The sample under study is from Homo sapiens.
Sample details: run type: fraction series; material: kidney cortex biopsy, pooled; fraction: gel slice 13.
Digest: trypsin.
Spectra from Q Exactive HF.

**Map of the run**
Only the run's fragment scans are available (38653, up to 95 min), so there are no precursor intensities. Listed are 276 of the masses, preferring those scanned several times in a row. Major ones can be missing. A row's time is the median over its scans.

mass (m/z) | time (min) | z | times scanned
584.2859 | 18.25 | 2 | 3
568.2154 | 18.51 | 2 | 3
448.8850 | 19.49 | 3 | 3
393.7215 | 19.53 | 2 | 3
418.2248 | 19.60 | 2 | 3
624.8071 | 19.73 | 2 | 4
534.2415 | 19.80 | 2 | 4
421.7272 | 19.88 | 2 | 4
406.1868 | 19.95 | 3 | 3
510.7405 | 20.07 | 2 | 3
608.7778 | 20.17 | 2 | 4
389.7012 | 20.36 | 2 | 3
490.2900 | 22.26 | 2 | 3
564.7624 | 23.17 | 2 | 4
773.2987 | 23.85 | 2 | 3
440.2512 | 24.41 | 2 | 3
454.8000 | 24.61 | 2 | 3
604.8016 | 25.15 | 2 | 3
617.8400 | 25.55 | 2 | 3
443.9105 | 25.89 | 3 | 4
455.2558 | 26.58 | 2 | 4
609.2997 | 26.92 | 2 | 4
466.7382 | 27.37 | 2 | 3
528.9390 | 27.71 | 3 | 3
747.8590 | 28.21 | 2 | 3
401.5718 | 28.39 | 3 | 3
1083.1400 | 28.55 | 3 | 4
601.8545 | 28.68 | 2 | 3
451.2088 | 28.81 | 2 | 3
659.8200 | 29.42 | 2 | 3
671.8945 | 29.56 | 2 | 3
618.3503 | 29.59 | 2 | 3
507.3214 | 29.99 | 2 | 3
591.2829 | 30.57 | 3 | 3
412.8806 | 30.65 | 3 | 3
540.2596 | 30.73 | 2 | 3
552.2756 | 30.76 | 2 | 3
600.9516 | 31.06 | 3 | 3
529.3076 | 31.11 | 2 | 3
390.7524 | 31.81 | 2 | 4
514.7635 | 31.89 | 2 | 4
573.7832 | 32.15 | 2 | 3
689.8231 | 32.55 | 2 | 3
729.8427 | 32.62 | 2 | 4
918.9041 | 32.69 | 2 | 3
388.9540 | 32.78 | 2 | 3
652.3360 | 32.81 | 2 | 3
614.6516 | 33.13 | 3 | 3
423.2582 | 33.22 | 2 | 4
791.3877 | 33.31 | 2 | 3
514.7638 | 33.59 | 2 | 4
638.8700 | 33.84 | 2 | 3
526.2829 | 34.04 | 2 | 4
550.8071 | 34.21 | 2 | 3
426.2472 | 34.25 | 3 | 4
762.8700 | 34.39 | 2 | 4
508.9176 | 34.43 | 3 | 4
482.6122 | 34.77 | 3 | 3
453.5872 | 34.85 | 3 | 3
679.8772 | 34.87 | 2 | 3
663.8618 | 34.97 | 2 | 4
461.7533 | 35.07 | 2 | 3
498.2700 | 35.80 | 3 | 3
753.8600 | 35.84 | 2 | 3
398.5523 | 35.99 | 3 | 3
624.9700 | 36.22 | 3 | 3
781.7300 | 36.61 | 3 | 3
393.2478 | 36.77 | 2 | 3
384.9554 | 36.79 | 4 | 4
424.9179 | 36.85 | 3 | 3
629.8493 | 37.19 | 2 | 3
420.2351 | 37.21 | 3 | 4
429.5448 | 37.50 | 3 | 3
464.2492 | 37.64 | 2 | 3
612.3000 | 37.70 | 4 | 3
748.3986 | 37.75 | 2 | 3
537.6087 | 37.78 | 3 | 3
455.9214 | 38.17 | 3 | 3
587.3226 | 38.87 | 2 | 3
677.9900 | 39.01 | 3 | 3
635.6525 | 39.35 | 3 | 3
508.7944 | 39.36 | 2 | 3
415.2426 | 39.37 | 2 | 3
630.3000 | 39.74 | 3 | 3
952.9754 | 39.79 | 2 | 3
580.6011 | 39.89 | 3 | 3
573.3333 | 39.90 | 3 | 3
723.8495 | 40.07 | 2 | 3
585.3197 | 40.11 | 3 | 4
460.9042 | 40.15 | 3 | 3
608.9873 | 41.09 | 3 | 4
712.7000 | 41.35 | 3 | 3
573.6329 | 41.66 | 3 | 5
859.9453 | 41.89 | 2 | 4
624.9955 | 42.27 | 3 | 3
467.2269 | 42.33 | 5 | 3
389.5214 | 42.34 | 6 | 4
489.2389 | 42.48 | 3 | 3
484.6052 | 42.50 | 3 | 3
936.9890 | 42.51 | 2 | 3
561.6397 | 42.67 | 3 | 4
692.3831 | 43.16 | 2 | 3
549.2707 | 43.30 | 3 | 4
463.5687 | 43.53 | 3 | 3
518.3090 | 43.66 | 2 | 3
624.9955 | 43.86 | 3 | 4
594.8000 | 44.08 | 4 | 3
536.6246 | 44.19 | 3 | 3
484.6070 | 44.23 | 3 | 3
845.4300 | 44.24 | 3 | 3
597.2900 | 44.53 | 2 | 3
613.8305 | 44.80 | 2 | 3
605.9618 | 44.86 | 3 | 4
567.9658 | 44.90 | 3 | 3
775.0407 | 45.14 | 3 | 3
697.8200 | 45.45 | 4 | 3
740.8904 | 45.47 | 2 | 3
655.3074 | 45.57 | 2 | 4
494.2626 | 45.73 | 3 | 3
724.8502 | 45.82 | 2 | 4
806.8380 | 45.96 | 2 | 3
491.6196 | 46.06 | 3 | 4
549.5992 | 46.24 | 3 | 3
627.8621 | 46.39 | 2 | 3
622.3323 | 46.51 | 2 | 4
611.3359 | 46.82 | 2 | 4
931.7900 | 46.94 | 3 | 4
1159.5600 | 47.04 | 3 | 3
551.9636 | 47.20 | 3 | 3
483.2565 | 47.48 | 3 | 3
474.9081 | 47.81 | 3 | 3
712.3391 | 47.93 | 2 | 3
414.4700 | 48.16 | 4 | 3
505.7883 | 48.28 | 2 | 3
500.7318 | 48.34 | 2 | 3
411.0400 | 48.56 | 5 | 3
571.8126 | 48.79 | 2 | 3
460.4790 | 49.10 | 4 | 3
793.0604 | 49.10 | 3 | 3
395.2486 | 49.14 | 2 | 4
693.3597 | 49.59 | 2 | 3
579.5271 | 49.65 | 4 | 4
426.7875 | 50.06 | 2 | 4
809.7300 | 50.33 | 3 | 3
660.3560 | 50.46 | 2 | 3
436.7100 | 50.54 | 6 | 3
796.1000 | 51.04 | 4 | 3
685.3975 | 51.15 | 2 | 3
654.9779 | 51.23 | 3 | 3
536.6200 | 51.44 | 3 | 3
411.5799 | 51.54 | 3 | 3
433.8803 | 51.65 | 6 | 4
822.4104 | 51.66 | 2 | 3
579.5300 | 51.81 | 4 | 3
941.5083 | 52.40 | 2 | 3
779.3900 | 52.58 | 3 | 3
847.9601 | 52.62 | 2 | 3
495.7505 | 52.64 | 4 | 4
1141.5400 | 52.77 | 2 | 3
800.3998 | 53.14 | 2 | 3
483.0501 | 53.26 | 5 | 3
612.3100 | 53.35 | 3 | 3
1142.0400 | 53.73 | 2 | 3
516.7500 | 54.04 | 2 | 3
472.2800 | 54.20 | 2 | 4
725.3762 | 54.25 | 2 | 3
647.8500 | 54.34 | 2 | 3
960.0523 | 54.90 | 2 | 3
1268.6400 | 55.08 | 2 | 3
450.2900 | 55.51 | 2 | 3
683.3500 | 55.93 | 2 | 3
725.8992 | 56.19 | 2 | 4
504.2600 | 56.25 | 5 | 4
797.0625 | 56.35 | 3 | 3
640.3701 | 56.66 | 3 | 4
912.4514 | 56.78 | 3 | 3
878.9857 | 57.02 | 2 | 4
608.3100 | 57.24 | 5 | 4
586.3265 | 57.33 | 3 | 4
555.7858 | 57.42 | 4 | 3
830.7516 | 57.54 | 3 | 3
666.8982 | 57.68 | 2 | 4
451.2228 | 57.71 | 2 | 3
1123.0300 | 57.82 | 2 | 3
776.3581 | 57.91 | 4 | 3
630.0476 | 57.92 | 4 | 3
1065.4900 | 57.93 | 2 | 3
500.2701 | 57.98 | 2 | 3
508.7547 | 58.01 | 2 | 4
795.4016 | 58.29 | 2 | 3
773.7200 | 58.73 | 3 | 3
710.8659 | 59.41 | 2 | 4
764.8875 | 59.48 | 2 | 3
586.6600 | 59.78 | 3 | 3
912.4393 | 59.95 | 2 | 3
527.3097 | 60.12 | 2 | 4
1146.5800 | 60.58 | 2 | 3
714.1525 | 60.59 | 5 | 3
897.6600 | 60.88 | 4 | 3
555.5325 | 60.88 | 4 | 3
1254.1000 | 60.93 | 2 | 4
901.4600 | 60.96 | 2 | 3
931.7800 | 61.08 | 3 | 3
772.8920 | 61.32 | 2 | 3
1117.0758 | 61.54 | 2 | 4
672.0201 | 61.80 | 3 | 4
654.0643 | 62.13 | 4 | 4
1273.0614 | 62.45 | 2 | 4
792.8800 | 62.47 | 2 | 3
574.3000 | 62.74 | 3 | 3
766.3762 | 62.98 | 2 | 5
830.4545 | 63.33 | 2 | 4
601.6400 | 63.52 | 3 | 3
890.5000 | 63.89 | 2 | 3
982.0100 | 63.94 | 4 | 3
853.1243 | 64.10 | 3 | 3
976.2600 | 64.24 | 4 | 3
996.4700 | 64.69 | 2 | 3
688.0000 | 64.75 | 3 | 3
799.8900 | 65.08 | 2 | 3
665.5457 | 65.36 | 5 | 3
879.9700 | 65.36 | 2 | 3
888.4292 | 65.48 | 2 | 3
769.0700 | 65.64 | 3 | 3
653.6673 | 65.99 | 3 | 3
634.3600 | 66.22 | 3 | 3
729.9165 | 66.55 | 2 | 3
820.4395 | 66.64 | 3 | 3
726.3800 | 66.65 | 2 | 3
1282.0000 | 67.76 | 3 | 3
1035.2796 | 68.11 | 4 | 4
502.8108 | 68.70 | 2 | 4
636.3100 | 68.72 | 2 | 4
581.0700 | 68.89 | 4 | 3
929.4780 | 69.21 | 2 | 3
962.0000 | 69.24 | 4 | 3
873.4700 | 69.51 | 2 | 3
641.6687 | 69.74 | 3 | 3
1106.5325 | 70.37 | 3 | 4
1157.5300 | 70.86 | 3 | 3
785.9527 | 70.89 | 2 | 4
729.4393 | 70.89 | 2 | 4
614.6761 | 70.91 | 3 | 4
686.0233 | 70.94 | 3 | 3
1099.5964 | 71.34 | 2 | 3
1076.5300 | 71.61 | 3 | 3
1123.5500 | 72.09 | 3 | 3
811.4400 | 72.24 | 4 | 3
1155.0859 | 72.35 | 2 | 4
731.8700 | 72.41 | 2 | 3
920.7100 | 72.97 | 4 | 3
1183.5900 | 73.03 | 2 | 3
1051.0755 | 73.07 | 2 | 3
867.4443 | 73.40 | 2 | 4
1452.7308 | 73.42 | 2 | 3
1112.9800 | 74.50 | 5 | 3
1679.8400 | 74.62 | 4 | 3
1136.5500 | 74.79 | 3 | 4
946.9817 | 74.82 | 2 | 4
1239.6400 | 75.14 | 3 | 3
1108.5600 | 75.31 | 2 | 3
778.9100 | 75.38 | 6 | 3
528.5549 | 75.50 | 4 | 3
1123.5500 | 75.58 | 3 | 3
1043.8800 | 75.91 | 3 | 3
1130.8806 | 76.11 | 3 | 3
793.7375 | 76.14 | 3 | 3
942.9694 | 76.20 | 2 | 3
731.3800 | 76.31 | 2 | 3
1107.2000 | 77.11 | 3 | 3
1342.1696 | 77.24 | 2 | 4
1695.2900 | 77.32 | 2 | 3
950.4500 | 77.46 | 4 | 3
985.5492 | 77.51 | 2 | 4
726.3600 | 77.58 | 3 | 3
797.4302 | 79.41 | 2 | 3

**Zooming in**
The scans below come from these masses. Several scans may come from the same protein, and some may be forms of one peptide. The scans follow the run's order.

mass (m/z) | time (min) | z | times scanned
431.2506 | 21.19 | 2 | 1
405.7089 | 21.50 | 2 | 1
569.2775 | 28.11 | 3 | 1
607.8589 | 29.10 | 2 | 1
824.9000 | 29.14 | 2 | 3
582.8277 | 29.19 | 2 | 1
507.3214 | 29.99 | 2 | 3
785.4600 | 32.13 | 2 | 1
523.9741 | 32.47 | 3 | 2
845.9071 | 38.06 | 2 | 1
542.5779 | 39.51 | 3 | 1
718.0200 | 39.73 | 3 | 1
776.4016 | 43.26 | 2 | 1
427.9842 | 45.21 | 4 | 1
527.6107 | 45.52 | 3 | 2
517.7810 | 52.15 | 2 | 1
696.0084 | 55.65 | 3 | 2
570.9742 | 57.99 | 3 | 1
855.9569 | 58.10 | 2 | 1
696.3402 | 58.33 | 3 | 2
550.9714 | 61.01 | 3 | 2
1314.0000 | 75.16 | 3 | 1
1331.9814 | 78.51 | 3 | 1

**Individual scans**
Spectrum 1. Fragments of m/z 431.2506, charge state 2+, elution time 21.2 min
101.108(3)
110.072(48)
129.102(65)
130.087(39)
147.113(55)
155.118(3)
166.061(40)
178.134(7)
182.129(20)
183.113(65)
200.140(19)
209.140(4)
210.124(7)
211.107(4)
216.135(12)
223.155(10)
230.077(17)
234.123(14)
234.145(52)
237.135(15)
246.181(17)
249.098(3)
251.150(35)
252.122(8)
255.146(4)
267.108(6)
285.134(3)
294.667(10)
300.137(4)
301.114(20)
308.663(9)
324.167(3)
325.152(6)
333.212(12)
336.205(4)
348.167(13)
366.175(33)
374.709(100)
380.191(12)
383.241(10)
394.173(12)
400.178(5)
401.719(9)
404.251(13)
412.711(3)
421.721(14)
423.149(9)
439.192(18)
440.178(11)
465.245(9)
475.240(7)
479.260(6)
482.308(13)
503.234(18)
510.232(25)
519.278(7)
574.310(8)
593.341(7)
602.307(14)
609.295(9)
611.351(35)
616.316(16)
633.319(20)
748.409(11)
Candidates: {"IHEVHVK": "99%"}
Peak labels:
m/z 147.113: y1
m/z 246.181: y2
m/z 383.241: y3
m/z 482.308: y4
m/z 611.351: y5
m/z 748.409: y6
m/z 374.709: y6++
m/z 251.150: b2
m/z 380.191: b3
m/z 479.260: b4
m/z 616.316: b5
m/z 308.663: b5++
m/z 129.102: y1-H2O
m/z 130.087: y1-NH3
m/z 593.341: y5-H2O
m/z 223.155: a2
m/z 336.205: internal-VHV
m/z 348.167: internal-HEV-H2O
m/z 366.175: internal-HEV
m/z 465.245: internal-EVHV
m/z 503.234: internal-HEVH
m/z 101.108: Imm-K
m/z 110.072: Imm-H
Looks chimeric with: QVNDAVSK [z=2] - y2 234.145, y3 333.212, y4 404.251, y5 519.278, y6 633.319

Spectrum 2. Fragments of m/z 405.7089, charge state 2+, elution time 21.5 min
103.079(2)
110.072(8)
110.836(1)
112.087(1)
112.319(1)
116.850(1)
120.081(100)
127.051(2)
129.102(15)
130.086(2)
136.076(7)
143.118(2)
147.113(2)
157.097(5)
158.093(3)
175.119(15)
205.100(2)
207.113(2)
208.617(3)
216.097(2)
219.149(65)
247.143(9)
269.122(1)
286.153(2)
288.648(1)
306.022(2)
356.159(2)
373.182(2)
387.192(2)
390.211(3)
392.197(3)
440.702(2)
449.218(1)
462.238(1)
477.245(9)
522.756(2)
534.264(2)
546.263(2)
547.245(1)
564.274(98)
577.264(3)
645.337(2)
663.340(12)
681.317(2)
Candidates: {"FVSSSQR": "99%"}
Peak labels:
m/z 175.119: y1
m/z 390.211: y3
m/z 477.245: y4
m/z 564.274: y5
m/z 663.340: y6
m/z 247.143: b2
m/z 158.093: y1-NH3
m/z 286.153: y2-NH3
m/z 373.182: y3-NH3
m/z 546.263: y5-H2O
m/z 547.245: y5-NH3
m/z 645.337: y6-H2O
m/z 219.149: a2
m/z 216.097: internal-SQ
m/z 112.087: Imm-R-NH3
m/z 120.081: Imm-F

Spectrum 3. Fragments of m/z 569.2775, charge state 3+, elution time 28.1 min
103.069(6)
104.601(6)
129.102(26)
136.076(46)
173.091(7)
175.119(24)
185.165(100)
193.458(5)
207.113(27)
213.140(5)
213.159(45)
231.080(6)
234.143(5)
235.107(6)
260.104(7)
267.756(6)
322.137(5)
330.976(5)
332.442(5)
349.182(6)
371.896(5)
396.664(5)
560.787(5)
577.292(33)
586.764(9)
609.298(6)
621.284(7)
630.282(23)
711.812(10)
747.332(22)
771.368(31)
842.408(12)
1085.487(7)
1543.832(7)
Candidates: {"LVAYSSDQAH(cam)SSVER": "75%"}
Peak labels:
m/z 175.119: y1
m/z 577.292: y5
m/z 771.368: y6
m/z 842.408: y7
m/z 1085.487: y9
m/z 586.764: y10++
m/z 630.282: y11++
m/z 711.812: y12++
m/z 747.332: y13++
m/z 213.159: b2
m/z 621.284: y11-H2O++
m/z 185.165: a2
m/z 207.113: internal-AY-CO
m/z 235.107: internal-AY
m/z 322.137: internal-AYS
m/z 136.076: Imm-Y

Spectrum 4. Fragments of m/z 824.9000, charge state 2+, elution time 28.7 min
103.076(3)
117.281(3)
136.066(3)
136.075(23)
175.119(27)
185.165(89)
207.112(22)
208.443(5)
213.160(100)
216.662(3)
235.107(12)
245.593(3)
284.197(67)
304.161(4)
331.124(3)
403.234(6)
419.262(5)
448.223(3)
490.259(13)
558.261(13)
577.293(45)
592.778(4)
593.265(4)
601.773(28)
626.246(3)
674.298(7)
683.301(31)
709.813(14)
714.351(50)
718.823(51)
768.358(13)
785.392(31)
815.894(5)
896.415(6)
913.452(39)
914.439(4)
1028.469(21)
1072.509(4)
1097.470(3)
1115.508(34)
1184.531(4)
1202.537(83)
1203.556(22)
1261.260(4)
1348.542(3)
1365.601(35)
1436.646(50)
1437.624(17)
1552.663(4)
Candidates: {"LVAYSSDQAHSSVER": "99%"}
Peak labels:
m/z 175.119: y1
m/z 304.161: y2
m/z 403.234: y3
m/z 490.259: y4
m/z 577.293: y5
m/z 714.351: y6
m/z 785.392: y7
m/z 913.452: y8
m/z 1028.469: y9
m/z 1115.508: y10
m/z 558.261: y10++
m/z 1202.537: y11
m/z 601.773: y11++
m/z 1365.601: y12
m/z 683.301: y12++
m/z 1436.646: y13
m/z 718.823: y13++
m/z 768.358: y14++
m/z 213.160: b2
m/z 284.197: b3
m/z 1072.509: b10
m/z 896.415: y8-NH3
m/z 448.223: y8-H2O++
m/z 1184.531: y11-H2O
m/z 593.265: y11-NH3++
m/z 674.298: y12-H2O++
m/z 709.813: y13-H2O++
m/z 185.165: a2
m/z 815.894: p-H2O++
m/z 207.112: internal-AY-CO
m/z 235.107: internal-AY
m/z 331.124: internal-SDQ
m/z 136.075: Imm-Y

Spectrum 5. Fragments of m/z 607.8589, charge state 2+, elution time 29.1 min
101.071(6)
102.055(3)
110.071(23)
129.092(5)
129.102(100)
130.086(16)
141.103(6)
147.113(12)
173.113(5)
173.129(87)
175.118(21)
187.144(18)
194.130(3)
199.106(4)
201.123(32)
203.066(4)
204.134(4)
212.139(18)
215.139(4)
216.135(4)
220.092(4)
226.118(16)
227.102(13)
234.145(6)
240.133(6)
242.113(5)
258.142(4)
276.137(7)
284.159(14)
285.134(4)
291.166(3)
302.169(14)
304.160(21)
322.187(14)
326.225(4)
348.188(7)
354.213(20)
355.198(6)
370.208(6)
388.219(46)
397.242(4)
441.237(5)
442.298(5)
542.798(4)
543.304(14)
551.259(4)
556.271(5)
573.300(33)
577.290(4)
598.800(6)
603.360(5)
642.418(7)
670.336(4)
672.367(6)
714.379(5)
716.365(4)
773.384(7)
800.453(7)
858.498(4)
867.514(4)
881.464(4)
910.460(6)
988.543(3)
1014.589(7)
Candidates: {"TVTIKVPQKNS": "99%"}
Peak labels:
m/z 220.092: y2
m/z 348.188: y3
m/z 573.300: y5
m/z 672.367: y6
m/z 800.453: y7
m/z 1014.589: y9
m/z 201.123: b2
m/z 302.169: b3
m/z 642.418: b6
m/z 867.514: b8
m/z 203.066: y2-NH3
m/z 556.271: y5-NH3
m/z 284.159: b3-H2O
m/z 397.242: b4-H2O
m/z 173.129: a2
m/z 354.213: internal-PQK
m/z 442.298: internal-VTIK
m/z 101.071: Imm-Q

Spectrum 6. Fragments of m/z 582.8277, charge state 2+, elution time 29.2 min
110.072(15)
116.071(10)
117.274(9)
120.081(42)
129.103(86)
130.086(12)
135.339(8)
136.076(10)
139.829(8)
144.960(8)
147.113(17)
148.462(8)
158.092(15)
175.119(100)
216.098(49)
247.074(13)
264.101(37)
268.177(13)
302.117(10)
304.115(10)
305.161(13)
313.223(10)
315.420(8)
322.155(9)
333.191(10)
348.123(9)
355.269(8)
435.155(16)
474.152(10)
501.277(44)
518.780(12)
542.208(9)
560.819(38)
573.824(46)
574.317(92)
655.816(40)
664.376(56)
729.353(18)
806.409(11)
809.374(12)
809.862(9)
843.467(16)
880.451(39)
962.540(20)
Candidates: {"KRTDLTGAFR": "99%"}
Peak labels:
m/z 175.119: y1
m/z 664.376: y6
m/z 880.451: y8
m/z 518.780: y9++
m/z 501.277: b4
m/z 843.467: b8
m/z 158.092: y1-NH3
m/z 305.161: y2-NH3
m/z 268.177: b2-NH3
m/z 573.824: p-H2O++
m/z 574.317: p-NH3++
m/z 120.081: Imm-F

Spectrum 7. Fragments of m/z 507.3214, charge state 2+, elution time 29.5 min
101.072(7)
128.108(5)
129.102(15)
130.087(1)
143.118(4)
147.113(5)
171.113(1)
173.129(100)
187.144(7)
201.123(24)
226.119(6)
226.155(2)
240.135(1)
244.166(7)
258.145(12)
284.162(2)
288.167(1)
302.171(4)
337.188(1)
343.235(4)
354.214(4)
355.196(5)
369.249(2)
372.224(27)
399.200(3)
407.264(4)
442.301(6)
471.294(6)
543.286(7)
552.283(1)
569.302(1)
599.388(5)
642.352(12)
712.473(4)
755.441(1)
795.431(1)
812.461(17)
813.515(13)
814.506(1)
Against scan 5, this peptide measures about 201.07 Da lighter. Shared peaks include scan 5's b2 and b3. Shifted by that mass: that scan's y3 to 147.113 (y1 here), y5 to 372.224 (y3 here), y6 to 471.294 (y4 here), y7 to 599.388 (y5 here), y9 to 813.515 (y7 here).
Candidates: {"TVTIKVPQK": "99%"}
Peak labels:
m/z 147.113: y1
m/z 372.224: y3
m/z 471.294: y4
m/z 599.388: y5
m/z 712.473: y6
m/z 813.515: y7
m/z 407.264: y7++
m/z 201.123: b2
m/z 302.171: b3
m/z 129.102: y1-H2O
m/z 130.087: y1-NH3
m/z 258.145: y2-NH3
m/z 354.214: y3-H2O
m/z 355.196: y3-NH3
m/z 284.162: b3-H2O
m/z 173.129: a2
m/z 226.119: internal-PQ
m/z 343.235: internal-TIK
m/z 442.301: internal-VTIK
m/z 101.072: Imm-Q
Looks chimeric with: TVGIVGNQPK [z=2] - y2 244.166, y5 543.286, y6 642.352, y7 755.441, y8 812.461

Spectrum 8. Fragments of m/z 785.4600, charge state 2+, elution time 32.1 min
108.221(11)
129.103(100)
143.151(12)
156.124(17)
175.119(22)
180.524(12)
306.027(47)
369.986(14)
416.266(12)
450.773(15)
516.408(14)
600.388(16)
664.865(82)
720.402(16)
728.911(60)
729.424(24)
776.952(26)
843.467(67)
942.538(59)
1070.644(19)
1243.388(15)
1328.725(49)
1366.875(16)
Candidates: {"LKGSNKVNEALLQR": "99%"}
Peak labels:
m/z 175.119: y1
m/z 416.266: y3
m/z 600.388: y5
m/z 729.424: y6
m/z 843.467: y7
m/z 942.538: y8
m/z 1070.644: y9
m/z 1328.725: y12
m/z 664.865: y12++
m/z 728.911: y13++
m/z 720.402: y13-NH3++
m/z 776.952: p-NH3++

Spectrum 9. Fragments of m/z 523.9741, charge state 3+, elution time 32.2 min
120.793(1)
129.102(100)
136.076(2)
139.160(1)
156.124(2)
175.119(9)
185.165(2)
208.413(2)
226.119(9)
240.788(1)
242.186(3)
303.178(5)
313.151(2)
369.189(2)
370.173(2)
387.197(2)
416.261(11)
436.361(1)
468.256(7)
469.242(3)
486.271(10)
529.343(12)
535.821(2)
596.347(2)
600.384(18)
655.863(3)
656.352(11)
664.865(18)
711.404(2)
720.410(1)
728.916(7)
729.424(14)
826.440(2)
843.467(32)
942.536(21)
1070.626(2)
Same neutral mass as scan 8, at another charge and at about the same time. Shared peaks include scan 8's y3, y5, y6, y7, y8, y9, y12++ and y13++.
Candidates: {"LKGSNKVNEALLQR": "99%"}
Peak labels:
m/z 175.119: y1
m/z 303.178: y2
m/z 416.261: y3
m/z 529.343: y4
m/z 600.384: y5
m/z 729.424: y6
m/z 843.467: y7
m/z 942.536: y8
m/z 1070.626: y9
m/z 535.821: y9++
m/z 664.865: y12++
m/z 728.916: y13++
m/z 242.186: b2
m/z 826.440: y7-NH3
m/z 655.863: y12-H2O++
m/z 656.352: y12-NH3++
m/z 720.410: y13-NH3++
m/z 387.197: internal-KGSN

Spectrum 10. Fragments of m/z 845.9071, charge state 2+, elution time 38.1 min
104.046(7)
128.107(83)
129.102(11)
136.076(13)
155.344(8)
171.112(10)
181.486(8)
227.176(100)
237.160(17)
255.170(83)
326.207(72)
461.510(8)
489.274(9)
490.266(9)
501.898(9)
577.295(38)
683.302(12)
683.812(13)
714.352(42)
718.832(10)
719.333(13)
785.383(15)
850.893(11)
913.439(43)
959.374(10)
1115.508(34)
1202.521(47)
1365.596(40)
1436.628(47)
Compared with scan 4, the neutral mass is about 42.01 Da heavier. Shared peaks include that scan's y7, y8, y10, y11, y12, y12++, y13 and y13++. Shifted by that mass: that scan's b2 to 255.170, b3 to 326.207.
Candidates: {"(ac)-LVAYSSDQAHSSVER": "85%"}
Peak labels:
m/z 490.266: y4
m/z 577.295: y5
m/z 714.352: y6
m/z 785.383: y7
m/z 913.439: y8
m/z 1115.508: y10
m/z 1202.521: y11
m/z 1365.596: y12
m/z 683.302: y12++
m/z 1436.628: y13
m/z 718.832: y13++
m/z 255.170: b2
m/z 326.207: b3
m/z 489.274: b4
m/z 237.160: b2-H2O
m/z 128.107: a1
m/z 227.176: a2
m/z 171.112: internal-VA
m/z 136.076: Imm-Y
m/z 719.333: y13++ isotope

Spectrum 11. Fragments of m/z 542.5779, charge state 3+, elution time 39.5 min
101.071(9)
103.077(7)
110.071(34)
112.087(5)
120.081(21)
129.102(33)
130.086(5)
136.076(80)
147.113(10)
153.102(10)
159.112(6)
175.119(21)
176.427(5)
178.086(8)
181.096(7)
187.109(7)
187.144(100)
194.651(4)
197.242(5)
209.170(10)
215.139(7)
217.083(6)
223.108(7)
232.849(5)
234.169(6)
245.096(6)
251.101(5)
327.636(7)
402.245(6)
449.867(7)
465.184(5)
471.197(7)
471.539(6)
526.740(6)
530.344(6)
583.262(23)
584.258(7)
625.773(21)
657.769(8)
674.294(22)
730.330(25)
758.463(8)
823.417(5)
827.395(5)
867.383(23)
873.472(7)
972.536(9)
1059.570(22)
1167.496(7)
Candidates: {"TIPM(ox)DGQHFC(cam)FTR": "99%"}
Peak labels:
m/z 175.119: y1
m/z 583.262: y4
m/z 730.330: y5
m/z 867.383: y6
m/z 526.740: y8++
m/z 1167.496: y9
m/z 584.258: y9++
m/z 657.769: y10++
m/z 471.197: y11+++
m/z 215.139: b2
m/z 625.773: y10-CH4SO++
m/z 187.144: a2
m/z 245.096: internal-PM(ox)
m/z 101.071: Imm-Q
m/z 110.071: Imm-H
m/z 112.087: Imm-R-NH3
m/z 120.081: Imm-F

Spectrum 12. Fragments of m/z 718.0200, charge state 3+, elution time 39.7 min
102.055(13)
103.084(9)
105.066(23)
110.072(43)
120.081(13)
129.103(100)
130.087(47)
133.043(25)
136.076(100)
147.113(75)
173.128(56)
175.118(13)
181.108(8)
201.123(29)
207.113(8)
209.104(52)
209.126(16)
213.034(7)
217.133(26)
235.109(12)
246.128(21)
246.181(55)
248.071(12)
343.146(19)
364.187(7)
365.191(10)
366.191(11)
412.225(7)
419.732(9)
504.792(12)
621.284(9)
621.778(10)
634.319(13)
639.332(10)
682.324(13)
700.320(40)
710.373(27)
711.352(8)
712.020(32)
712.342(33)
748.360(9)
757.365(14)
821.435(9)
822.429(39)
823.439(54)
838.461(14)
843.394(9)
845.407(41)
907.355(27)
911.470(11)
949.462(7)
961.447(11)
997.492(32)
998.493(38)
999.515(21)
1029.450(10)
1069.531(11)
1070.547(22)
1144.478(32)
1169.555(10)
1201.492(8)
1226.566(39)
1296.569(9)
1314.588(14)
Candidates: {"ESGNGRELGEDGLKAYTEVK": "90%"}
Peak labels:
m/z 147.113: y1
m/z 246.181: y2
m/z 639.332: y5
m/z 710.373: y6
m/z 838.461: y7
m/z 419.732: y7++
m/z 504.792: y9++
m/z 843.394: b8
m/z 1029.450: b10
m/z 1144.478: b11
m/z 1201.492: b12
m/z 1314.588: b13
m/z 757.365: b15++
m/z 129.103: y1-H2O
m/z 130.087: y1-NH3
m/z 821.435: y7-NH3
m/z 1296.569: b13-H2O
m/z 748.360: b15-H2O++
m/z 102.055: a1
m/z 712.020: p-H2O+++
m/z 712.342: p-NH3+++
m/z 136.076: Imm-Y

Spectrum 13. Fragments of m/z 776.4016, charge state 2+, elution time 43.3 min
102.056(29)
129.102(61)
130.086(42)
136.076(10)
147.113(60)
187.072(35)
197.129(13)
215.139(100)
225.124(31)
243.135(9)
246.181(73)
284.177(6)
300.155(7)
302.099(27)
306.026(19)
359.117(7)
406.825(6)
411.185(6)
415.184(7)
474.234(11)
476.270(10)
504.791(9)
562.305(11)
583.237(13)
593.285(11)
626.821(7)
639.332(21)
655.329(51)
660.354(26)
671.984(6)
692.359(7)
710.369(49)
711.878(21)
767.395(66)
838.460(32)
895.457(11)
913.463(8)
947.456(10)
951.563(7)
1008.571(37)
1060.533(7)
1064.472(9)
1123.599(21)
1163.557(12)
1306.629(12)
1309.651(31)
Relative to scan 12, this peptide measures about 600.25 Da lighter. Recurring here: scan 12's y1, y2, y5, y6, y7 and y9++.
Candidates: {"ELGEDGLKAYTEVK": "99%"}
Peak labels:
m/z 147.113: y1
m/z 246.181: y2
m/z 476.270: y4
m/z 639.332: y5
m/z 710.369: y6
m/z 838.460: y7
m/z 951.563: y8
m/z 1008.571: y9
m/z 504.791: y9++
m/z 1123.599: y10
m/z 562.305: y10++
m/z 626.821: y11++
m/z 1309.651: y12
m/z 655.329: y12++
m/z 711.878: y13++
m/z 243.135: b2
m/z 300.155: b3
m/z 913.463: b9
m/z 1306.629: b12
m/z 129.102: y1-H2O
m/z 130.086: y1-NH3
m/z 692.359: y6-H2O
m/z 225.124: b2-H2O
m/z 411.185: b4-H2O
m/z 583.237: b6-H2O
m/z 895.457: b9-H2O
m/z 102.056: a1
m/z 215.139: a2
m/z 767.395: p-H2O++
m/z 187.072: internal-GE
m/z 302.099: internal-GED
m/z 359.117: internal-GEDG
m/z 415.184: internal-LGED
m/z 136.076: Imm-Y

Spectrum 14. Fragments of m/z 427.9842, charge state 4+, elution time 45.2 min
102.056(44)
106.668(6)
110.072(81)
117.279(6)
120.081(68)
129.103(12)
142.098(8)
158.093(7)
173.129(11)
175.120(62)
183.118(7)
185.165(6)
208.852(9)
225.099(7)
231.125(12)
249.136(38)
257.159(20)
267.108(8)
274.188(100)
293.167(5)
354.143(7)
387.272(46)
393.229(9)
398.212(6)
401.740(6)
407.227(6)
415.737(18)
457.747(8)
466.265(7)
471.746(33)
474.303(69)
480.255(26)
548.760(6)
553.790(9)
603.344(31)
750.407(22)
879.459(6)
Candidates: {"KHVQLSHEFESLVR": "99%"}
Peak labels:
m/z 175.120: y1
m/z 274.188: y2
m/z 387.272: y3
m/z 474.303: y4
m/z 603.344: y5
m/z 750.407: y6
m/z 879.459: y7
m/z 183.118: b3++
m/z 415.737: b7++
m/z 480.255: b8++
m/z 553.790: b9++
m/z 158.093: y1-NH3
m/z 257.159: y2-NH3
m/z 293.167: y5-H2O++
m/z 249.136: b2-NH3
m/z 407.227: b7-NH3++
m/z 471.746: b8-NH3++
m/z 225.099: internal-SH
m/z 267.108: internal-HE
m/z 354.143: internal-SHE
m/z 102.056: Imm-E
m/z 110.072: Imm-H
m/z 120.081: Imm-F

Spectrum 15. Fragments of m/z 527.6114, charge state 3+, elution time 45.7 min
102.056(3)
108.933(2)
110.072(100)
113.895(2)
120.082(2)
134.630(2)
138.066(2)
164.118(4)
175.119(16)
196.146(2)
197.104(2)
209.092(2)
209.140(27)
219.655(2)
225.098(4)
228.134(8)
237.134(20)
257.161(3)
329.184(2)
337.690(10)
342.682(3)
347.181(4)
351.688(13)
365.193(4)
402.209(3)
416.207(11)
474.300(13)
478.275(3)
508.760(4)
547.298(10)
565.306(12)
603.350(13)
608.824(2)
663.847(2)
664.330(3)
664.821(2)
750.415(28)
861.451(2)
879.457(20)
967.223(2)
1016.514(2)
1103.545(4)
Relative to scan 14, the neutral mass is about 128.10 Da lighter. Recurring here: that scan's y1, y4, y5, y6 and y7. Moved by the same mass, divided by the ion's charge: scan 14's b7++ to 351.688 (b6++ here), b8++ to 416.207 (b7++ here).
Candidates: {"HVQLSHEFESLVR": "99%"}
Peak labels:
m/z 175.119: y1
m/z 474.300: y4
m/z 603.350: y5
m/z 750.415: y6
m/z 879.457: y7
m/z 1016.514: y8
m/z 508.760: y8++
m/z 1103.545: y9
m/z 608.824: y10++
m/z 237.134: b2
m/z 365.193: b3
m/z 478.275: b4
m/z 565.306: b5
m/z 351.688: b6++
m/z 416.207: b7++
m/z 257.161: y2-NH3
m/z 861.451: y7-H2O
m/z 663.847: y11-H2O++
m/z 664.330: y11-NH3++
m/z 347.181: b3-H2O
m/z 547.298: b5-H2O
m/z 342.682: b6-H2O++
m/z 209.140: a2
m/z 197.104: internal-SH-CO
m/z 225.098: internal-SH
m/z 228.134: internal-VQ
m/z 102.056: Imm-E
m/z 110.072: Imm-H
m/z 120.082: Imm-F

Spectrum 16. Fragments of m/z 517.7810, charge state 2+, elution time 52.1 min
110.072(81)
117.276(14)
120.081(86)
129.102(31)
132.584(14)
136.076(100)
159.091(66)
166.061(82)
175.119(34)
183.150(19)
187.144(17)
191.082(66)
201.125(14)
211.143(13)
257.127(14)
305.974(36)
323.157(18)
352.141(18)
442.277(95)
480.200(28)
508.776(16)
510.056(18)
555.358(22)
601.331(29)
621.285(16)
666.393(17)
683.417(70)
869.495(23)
Candidates: {"(fo)-HWQIPLGR": "85%"}
Peak labels:
m/z 175.119: y1
m/z 442.277: y4
m/z 555.358: y5
m/z 683.417: y6
m/z 869.495: y7
m/z 166.061: b1
m/z 352.141: b2
m/z 480.200: b3
m/z 666.393: y6-NH3
m/z 508.776: p-H2O++
m/z 183.150: internal-IP-CO
m/z 211.143: internal-IP
m/z 110.072: Imm-H
m/z 159.091: Imm-W

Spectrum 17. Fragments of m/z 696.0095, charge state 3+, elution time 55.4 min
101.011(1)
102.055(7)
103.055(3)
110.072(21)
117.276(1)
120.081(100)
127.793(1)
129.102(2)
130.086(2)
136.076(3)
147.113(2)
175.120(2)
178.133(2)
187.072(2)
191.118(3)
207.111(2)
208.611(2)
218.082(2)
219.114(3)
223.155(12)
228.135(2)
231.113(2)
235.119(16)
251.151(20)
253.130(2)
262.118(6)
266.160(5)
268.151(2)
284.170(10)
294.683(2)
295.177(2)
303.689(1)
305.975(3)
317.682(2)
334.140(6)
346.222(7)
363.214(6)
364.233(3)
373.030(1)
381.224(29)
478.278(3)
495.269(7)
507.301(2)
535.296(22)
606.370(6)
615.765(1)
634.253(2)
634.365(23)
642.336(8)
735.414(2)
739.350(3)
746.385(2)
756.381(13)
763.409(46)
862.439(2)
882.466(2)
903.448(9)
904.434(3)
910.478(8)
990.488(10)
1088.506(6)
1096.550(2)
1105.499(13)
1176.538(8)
Candidates: {"HLLNGVEFADSFNFNPHK": "99%"}
Peak labels:
m/z 147.113: y1
m/z 284.170: y2
m/z 381.224: y3
m/z 191.118: y3++
m/z 495.269: y4
m/z 642.336: y5
m/z 756.381: y6
m/z 903.448: y7
m/z 990.488: y8
m/z 1105.499: y9
m/z 1176.538: y10
m/z 251.151: b2
m/z 364.233: b3
m/z 478.278: b4
m/z 535.296: b5
m/z 268.151: b5++
m/z 634.365: b6
m/z 317.682: b6++
m/z 763.409: b7
m/z 910.478: b8
m/z 1096.550: b10
m/z 129.102: y1-H2O
m/z 130.086: y1-NH3
m/z 266.160: y2-H2O
m/z 363.214: y3-H2O
m/z 739.350: y6-NH3
m/z 346.222: b3-H2O
m/z 746.385: b7-NH3
m/z 223.155: a2
m/z 507.301: a5
m/z 606.370: a6
m/z 735.414: a7
m/z 187.072: internal-AD
m/z 219.114: internal-FA
m/z 228.135: internal-LN
m/z 235.119: internal-PH
m/z 262.118: internal-FN
m/z 334.140: internal-FAD
m/z 102.055: Imm-E
m/z 110.072: Imm-H
m/z 120.081: Imm-F

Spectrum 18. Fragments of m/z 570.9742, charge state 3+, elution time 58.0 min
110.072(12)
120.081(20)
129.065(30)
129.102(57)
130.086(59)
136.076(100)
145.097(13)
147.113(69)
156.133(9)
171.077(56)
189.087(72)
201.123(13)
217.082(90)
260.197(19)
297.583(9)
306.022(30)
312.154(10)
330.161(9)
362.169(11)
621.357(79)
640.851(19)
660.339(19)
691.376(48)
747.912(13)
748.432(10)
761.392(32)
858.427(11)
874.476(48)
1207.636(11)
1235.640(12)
Candidates: {"TDLTGAFRLDPTYLK": "90%"}
Peak labels:
m/z 147.113: y1
m/z 260.197: y2
m/z 621.357: y5
m/z 640.851: y11++
m/z 691.376: y12++
m/z 747.912: y13++
m/z 217.082: b2
m/z 330.161: b3
m/z 129.102: y1-H2O
m/z 130.086: y1-NH3
m/z 312.154: b3-H2O
m/z 189.087: a2
m/z 129.065: internal-GA
m/z 362.169: internal-PTY
m/z 120.081: Imm-F
m/z 136.076: Imm-Y

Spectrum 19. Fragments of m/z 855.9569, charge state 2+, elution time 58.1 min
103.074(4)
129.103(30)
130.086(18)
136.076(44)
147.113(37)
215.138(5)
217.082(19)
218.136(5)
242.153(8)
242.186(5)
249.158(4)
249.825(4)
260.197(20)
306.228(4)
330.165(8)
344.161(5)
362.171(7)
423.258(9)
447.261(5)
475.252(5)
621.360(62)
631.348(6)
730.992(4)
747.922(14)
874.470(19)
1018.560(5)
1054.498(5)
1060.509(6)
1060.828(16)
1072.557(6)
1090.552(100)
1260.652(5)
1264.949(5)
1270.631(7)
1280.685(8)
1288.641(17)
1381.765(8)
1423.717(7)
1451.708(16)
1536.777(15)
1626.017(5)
The same neutral mass as scan 18, at another charge and at about the same time. Recurring here: that scan's b2, b3, y1, y2, y5 and y13++.
Candidates: {"TDLTGAFRLDPTYLK": "99%"}
Peak labels:
m/z 147.113: y1
m/z 260.197: y2
m/z 423.258: y3
m/z 621.360: y5
m/z 1280.685: y11
m/z 1381.765: y12
m/z 747.922: y13++
m/z 217.082: b2
m/z 330.165: b3
m/z 1090.552: b10
m/z 1288.641: b12
m/z 1451.708: b13
m/z 129.103: y1-H2O
m/z 130.086: y1-NH3
m/z 242.186: y2-H2O
m/z 1072.557: b10-H2O
m/z 1270.631: b12-H2O
m/z 1260.652: a12
m/z 1423.717: a13
m/z 215.138: internal-LT
m/z 344.161: internal-PTY-H2O
m/z 362.171: internal-PTY
m/z 475.252: internal-PTYL
m/z 136.076: Imm-Y

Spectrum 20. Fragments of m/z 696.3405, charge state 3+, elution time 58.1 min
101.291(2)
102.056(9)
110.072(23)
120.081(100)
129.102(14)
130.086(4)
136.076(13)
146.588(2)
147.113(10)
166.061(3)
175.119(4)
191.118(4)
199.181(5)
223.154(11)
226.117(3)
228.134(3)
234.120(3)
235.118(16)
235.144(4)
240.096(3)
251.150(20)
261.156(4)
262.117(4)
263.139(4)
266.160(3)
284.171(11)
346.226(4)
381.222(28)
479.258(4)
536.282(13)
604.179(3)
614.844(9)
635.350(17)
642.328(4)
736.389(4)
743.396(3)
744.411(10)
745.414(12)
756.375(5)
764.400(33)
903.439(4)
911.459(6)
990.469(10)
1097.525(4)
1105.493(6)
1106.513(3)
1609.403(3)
Relative to scan 17, this peptide measures about 0.99 Da heavier. Shared peaks include that scan's y2, y3, y3++, y5, y6, y7, y8 and y9. Moved by the same mass: that scan's b5 to 536.282, b6 to 635.350, b7 to 764.400, b8 to 911.459, b10 to 1097.525.
Candidates: {"HLLN(deam)GVEFADSFNFNPHK": "98%"}
Peak labels:
m/z 147.113: y1
m/z 284.171: y2
m/z 381.222: y3
m/z 191.118: y3++
m/z 642.328: y5
m/z 756.375: y6
m/z 903.439: y7
m/z 990.469: y8
m/z 1105.493: y9
m/z 251.150: b2
m/z 479.258: b4
m/z 536.282: b5
m/z 635.350: b6
m/z 764.400: b7
m/z 911.459: b8
m/z 1097.525: b10
m/z 129.102: y1-H2O
m/z 130.086: y1-NH3
m/z 266.160: y2-H2O
m/z 346.226: b3-H2O
m/z 223.154: a2
m/z 235.118: internal-PH
m/z 262.117: internal-FN
m/z 102.056: Imm-E
m/z 110.072: Imm-H
m/z 120.081: Imm-F

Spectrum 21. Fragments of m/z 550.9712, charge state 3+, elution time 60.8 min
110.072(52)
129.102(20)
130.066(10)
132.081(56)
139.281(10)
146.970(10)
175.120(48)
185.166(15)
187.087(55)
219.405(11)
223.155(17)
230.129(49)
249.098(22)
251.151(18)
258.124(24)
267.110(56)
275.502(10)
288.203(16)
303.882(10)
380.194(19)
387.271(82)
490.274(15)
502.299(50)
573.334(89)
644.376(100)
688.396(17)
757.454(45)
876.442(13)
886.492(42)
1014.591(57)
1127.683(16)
Candidates: {"AWEHIKELAADVLR": "99%"}
Peak labels:
m/z 175.120: y1
m/z 288.203: y2
m/z 387.271: y3
m/z 502.299: y4
m/z 573.334: y5
m/z 644.376: y6
m/z 757.454: y7
m/z 886.492: y8
m/z 1014.591: y9
m/z 1127.683: y10
m/z 258.124: b2
m/z 688.396: y12-H2O++
m/z 876.442: b7-H2O
m/z 230.129: a2
m/z 223.155: internal-HI-CO
m/z 249.098: internal-EH-H2O
m/z 251.151: internal-HI
m/z 267.110: internal-EH
m/z 380.194: internal-EHI
m/z 110.072: Imm-H

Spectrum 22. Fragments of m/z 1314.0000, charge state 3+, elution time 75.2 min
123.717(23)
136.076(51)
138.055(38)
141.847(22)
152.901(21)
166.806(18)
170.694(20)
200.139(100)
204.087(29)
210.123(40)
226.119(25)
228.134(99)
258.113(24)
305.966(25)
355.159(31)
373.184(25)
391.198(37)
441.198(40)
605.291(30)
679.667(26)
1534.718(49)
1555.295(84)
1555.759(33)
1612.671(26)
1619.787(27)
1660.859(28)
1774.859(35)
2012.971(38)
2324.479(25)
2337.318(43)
Candidates: {"QVYPDVEPGYLRPLIPAAAPQ(deam)EPDTFEDIINDVEK": "40%", "QVYPDVEPGYLRPLIPAAAPQEPDTFEDIINDVEK via the M+1 peak": "5%"}
The 1 Da shift has two readings: isotope or deamidation.
Peak labels for the first candidate:
m/z 1534.718: y13
m/z 1555.295: y28++
m/z 1619.787: y29++
m/z 228.134: b2
m/z 391.198: b3
m/z 1555.759: b28++
m/z 1660.859: y30-NH3++
m/z 210.123: b2-H2O
m/z 373.184: b3-H2O
m/z 1774.859: b32-NH3++
m/z 200.139: a2
m/z 441.198: internal-PDVE
m/z 136.076: Imm-Y

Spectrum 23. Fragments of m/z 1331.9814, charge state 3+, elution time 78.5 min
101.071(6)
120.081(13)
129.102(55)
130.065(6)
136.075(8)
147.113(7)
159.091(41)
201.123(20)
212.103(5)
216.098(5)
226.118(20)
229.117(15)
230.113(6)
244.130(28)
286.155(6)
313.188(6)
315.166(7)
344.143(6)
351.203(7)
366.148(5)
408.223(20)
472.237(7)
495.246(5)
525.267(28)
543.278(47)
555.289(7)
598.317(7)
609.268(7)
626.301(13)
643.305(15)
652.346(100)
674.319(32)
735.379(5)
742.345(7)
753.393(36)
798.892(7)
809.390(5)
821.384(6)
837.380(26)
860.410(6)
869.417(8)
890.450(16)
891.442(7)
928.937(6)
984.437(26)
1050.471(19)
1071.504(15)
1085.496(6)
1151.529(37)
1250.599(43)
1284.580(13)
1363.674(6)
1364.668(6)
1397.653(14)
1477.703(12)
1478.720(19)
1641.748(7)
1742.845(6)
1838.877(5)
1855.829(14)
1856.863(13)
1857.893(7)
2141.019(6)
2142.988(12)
Candidates: {"DLDKAMYFTQALQAGTVWVNTYNIVTC(cam)HTPFGGFK": "99%"}
Peak labels:
m/z 147.113: y1
m/z 351.203: y3
m/z 408.223: y4
m/z 555.289: y5
m/z 652.346: y6
m/z 753.393: y7
m/z 890.450: y8
m/z 1050.471: y9
m/z 1151.529: y10
m/z 1250.599: y11
m/z 1363.674: y12
m/z 1477.703: y13
m/z 2141.019: y18
m/z 229.117: b2
m/z 344.143: b3
m/z 472.237: b4
m/z 543.278: b5
m/z 674.319: b6
m/z 837.380: b7
m/z 984.437: b8
m/z 1085.496: b9
m/z 1284.580: b11
m/z 1397.653: b12
m/z 798.892: b14++
m/z 129.102: y1-H2O
m/z 735.379: y7-H2O
m/z 1838.877: y16-NH3
m/z 525.267: b5-H2O
m/z 869.417: b16-NH3++
m/z 201.123: a2
m/z 809.390: a7
m/z 212.103: internal-TQ-H2O
m/z 216.098: internal-NT
m/z 230.113: internal-TQ
m/z 244.130: internal-DK
m/z 286.155: internal-VW
m/z 313.188: internal-QAL
m/z 315.166: internal-DKA
m/z 366.148: internal-AMY
m/z 101.071: Imm-Q
m/z 120.081: Imm-F
m/z 136.075: Imm-Y
m/z 159.091: Imm-W
m/z 1364.668: y12 isotope

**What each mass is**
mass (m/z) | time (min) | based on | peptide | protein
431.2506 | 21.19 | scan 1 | IHEVHVK | FOXRED1
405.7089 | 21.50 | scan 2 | FVSSSQR | FOXRED1
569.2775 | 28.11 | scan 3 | LVAYSSDQAH(cam)SSVER (uncertain) | DDC, if the peptide is right
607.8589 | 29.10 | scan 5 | TVTIKVPQKNS | ALDH1B1
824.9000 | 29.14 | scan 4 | LVAYSSDQAHSSVER | DDC
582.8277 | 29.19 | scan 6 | KRTDLTGAFR | DDC
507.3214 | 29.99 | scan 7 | TVTIKVPQK | ALDH1B1
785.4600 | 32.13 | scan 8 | LKGSNKVNEALLQR | DDC
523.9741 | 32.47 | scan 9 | LKGSNKVNEALLQR | DDC
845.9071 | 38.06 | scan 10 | (ac)-LVAYSSDQAHSSVER | DDC
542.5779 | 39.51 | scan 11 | TIPM(ox)DGQHFC(cam)FTR | ALDH1B1
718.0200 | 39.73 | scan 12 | ESGNGRELGEDGLKAYTEVK | ALDH1B1
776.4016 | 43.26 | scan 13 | ELGEDGLKAYTEVK | ALDH1B1
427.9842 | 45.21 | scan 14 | KHVQLSHEFESLVR | DDC
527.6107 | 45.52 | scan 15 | HVQLSHEFESLVR | DDC
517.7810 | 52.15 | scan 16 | (fo)-HWQIPLGR | DDC
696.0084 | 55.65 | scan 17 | HLLNGVEFADSFNFNPHK | DDC
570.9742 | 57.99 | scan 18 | TDLTGAFRLDPTYLK | DDC
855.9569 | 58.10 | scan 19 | TDLTGAFRLDPTYLK | DDC
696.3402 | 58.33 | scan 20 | HLLN(deam)GVEFADSFNFNPHK | DDC
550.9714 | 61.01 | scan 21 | AWEHIKELAADVLR | DDC
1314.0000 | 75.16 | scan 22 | QVYPDVEPGYLRPLIPAAAPQ(deam)EPDTFEDIINDVEK (only a guess) | DDC, if the peptide is right
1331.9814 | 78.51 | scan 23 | DLDKAMYFTQALQAGTVWVNTYNIVTC(cam)HTPFGGFK | ALDH1B1

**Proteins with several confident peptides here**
- Scans 1 and 2: 2 peptides of FAD-dependent oxidoreductase domain-containing protein 1 (FOXRED1, Q96CU9). These scans cover residues 246-252 and 266-272 of its 486 residues.
- Scans 4, 6, 8, 9, 10, 14, 15, 16, 17, 18, 19, 20 and 21: 9 peptides of Aromatic-L-amino-acid decarboxylase (DDC, P20711). These scans cover residues 183-197, 286-303, 318-334, 348-355, 380-393, 413-426 and 463-476 of its 480 residues. Scans 3 and 22 may belong here too.
- Scans 5, 7, 11, 12, 13 and 23: 6 peptides of Aldehyde dehydrogenase X, mitochondrial (ALDH1B1, P30837). These scans cover residues 160-172 and 452-517 of its 517 residues.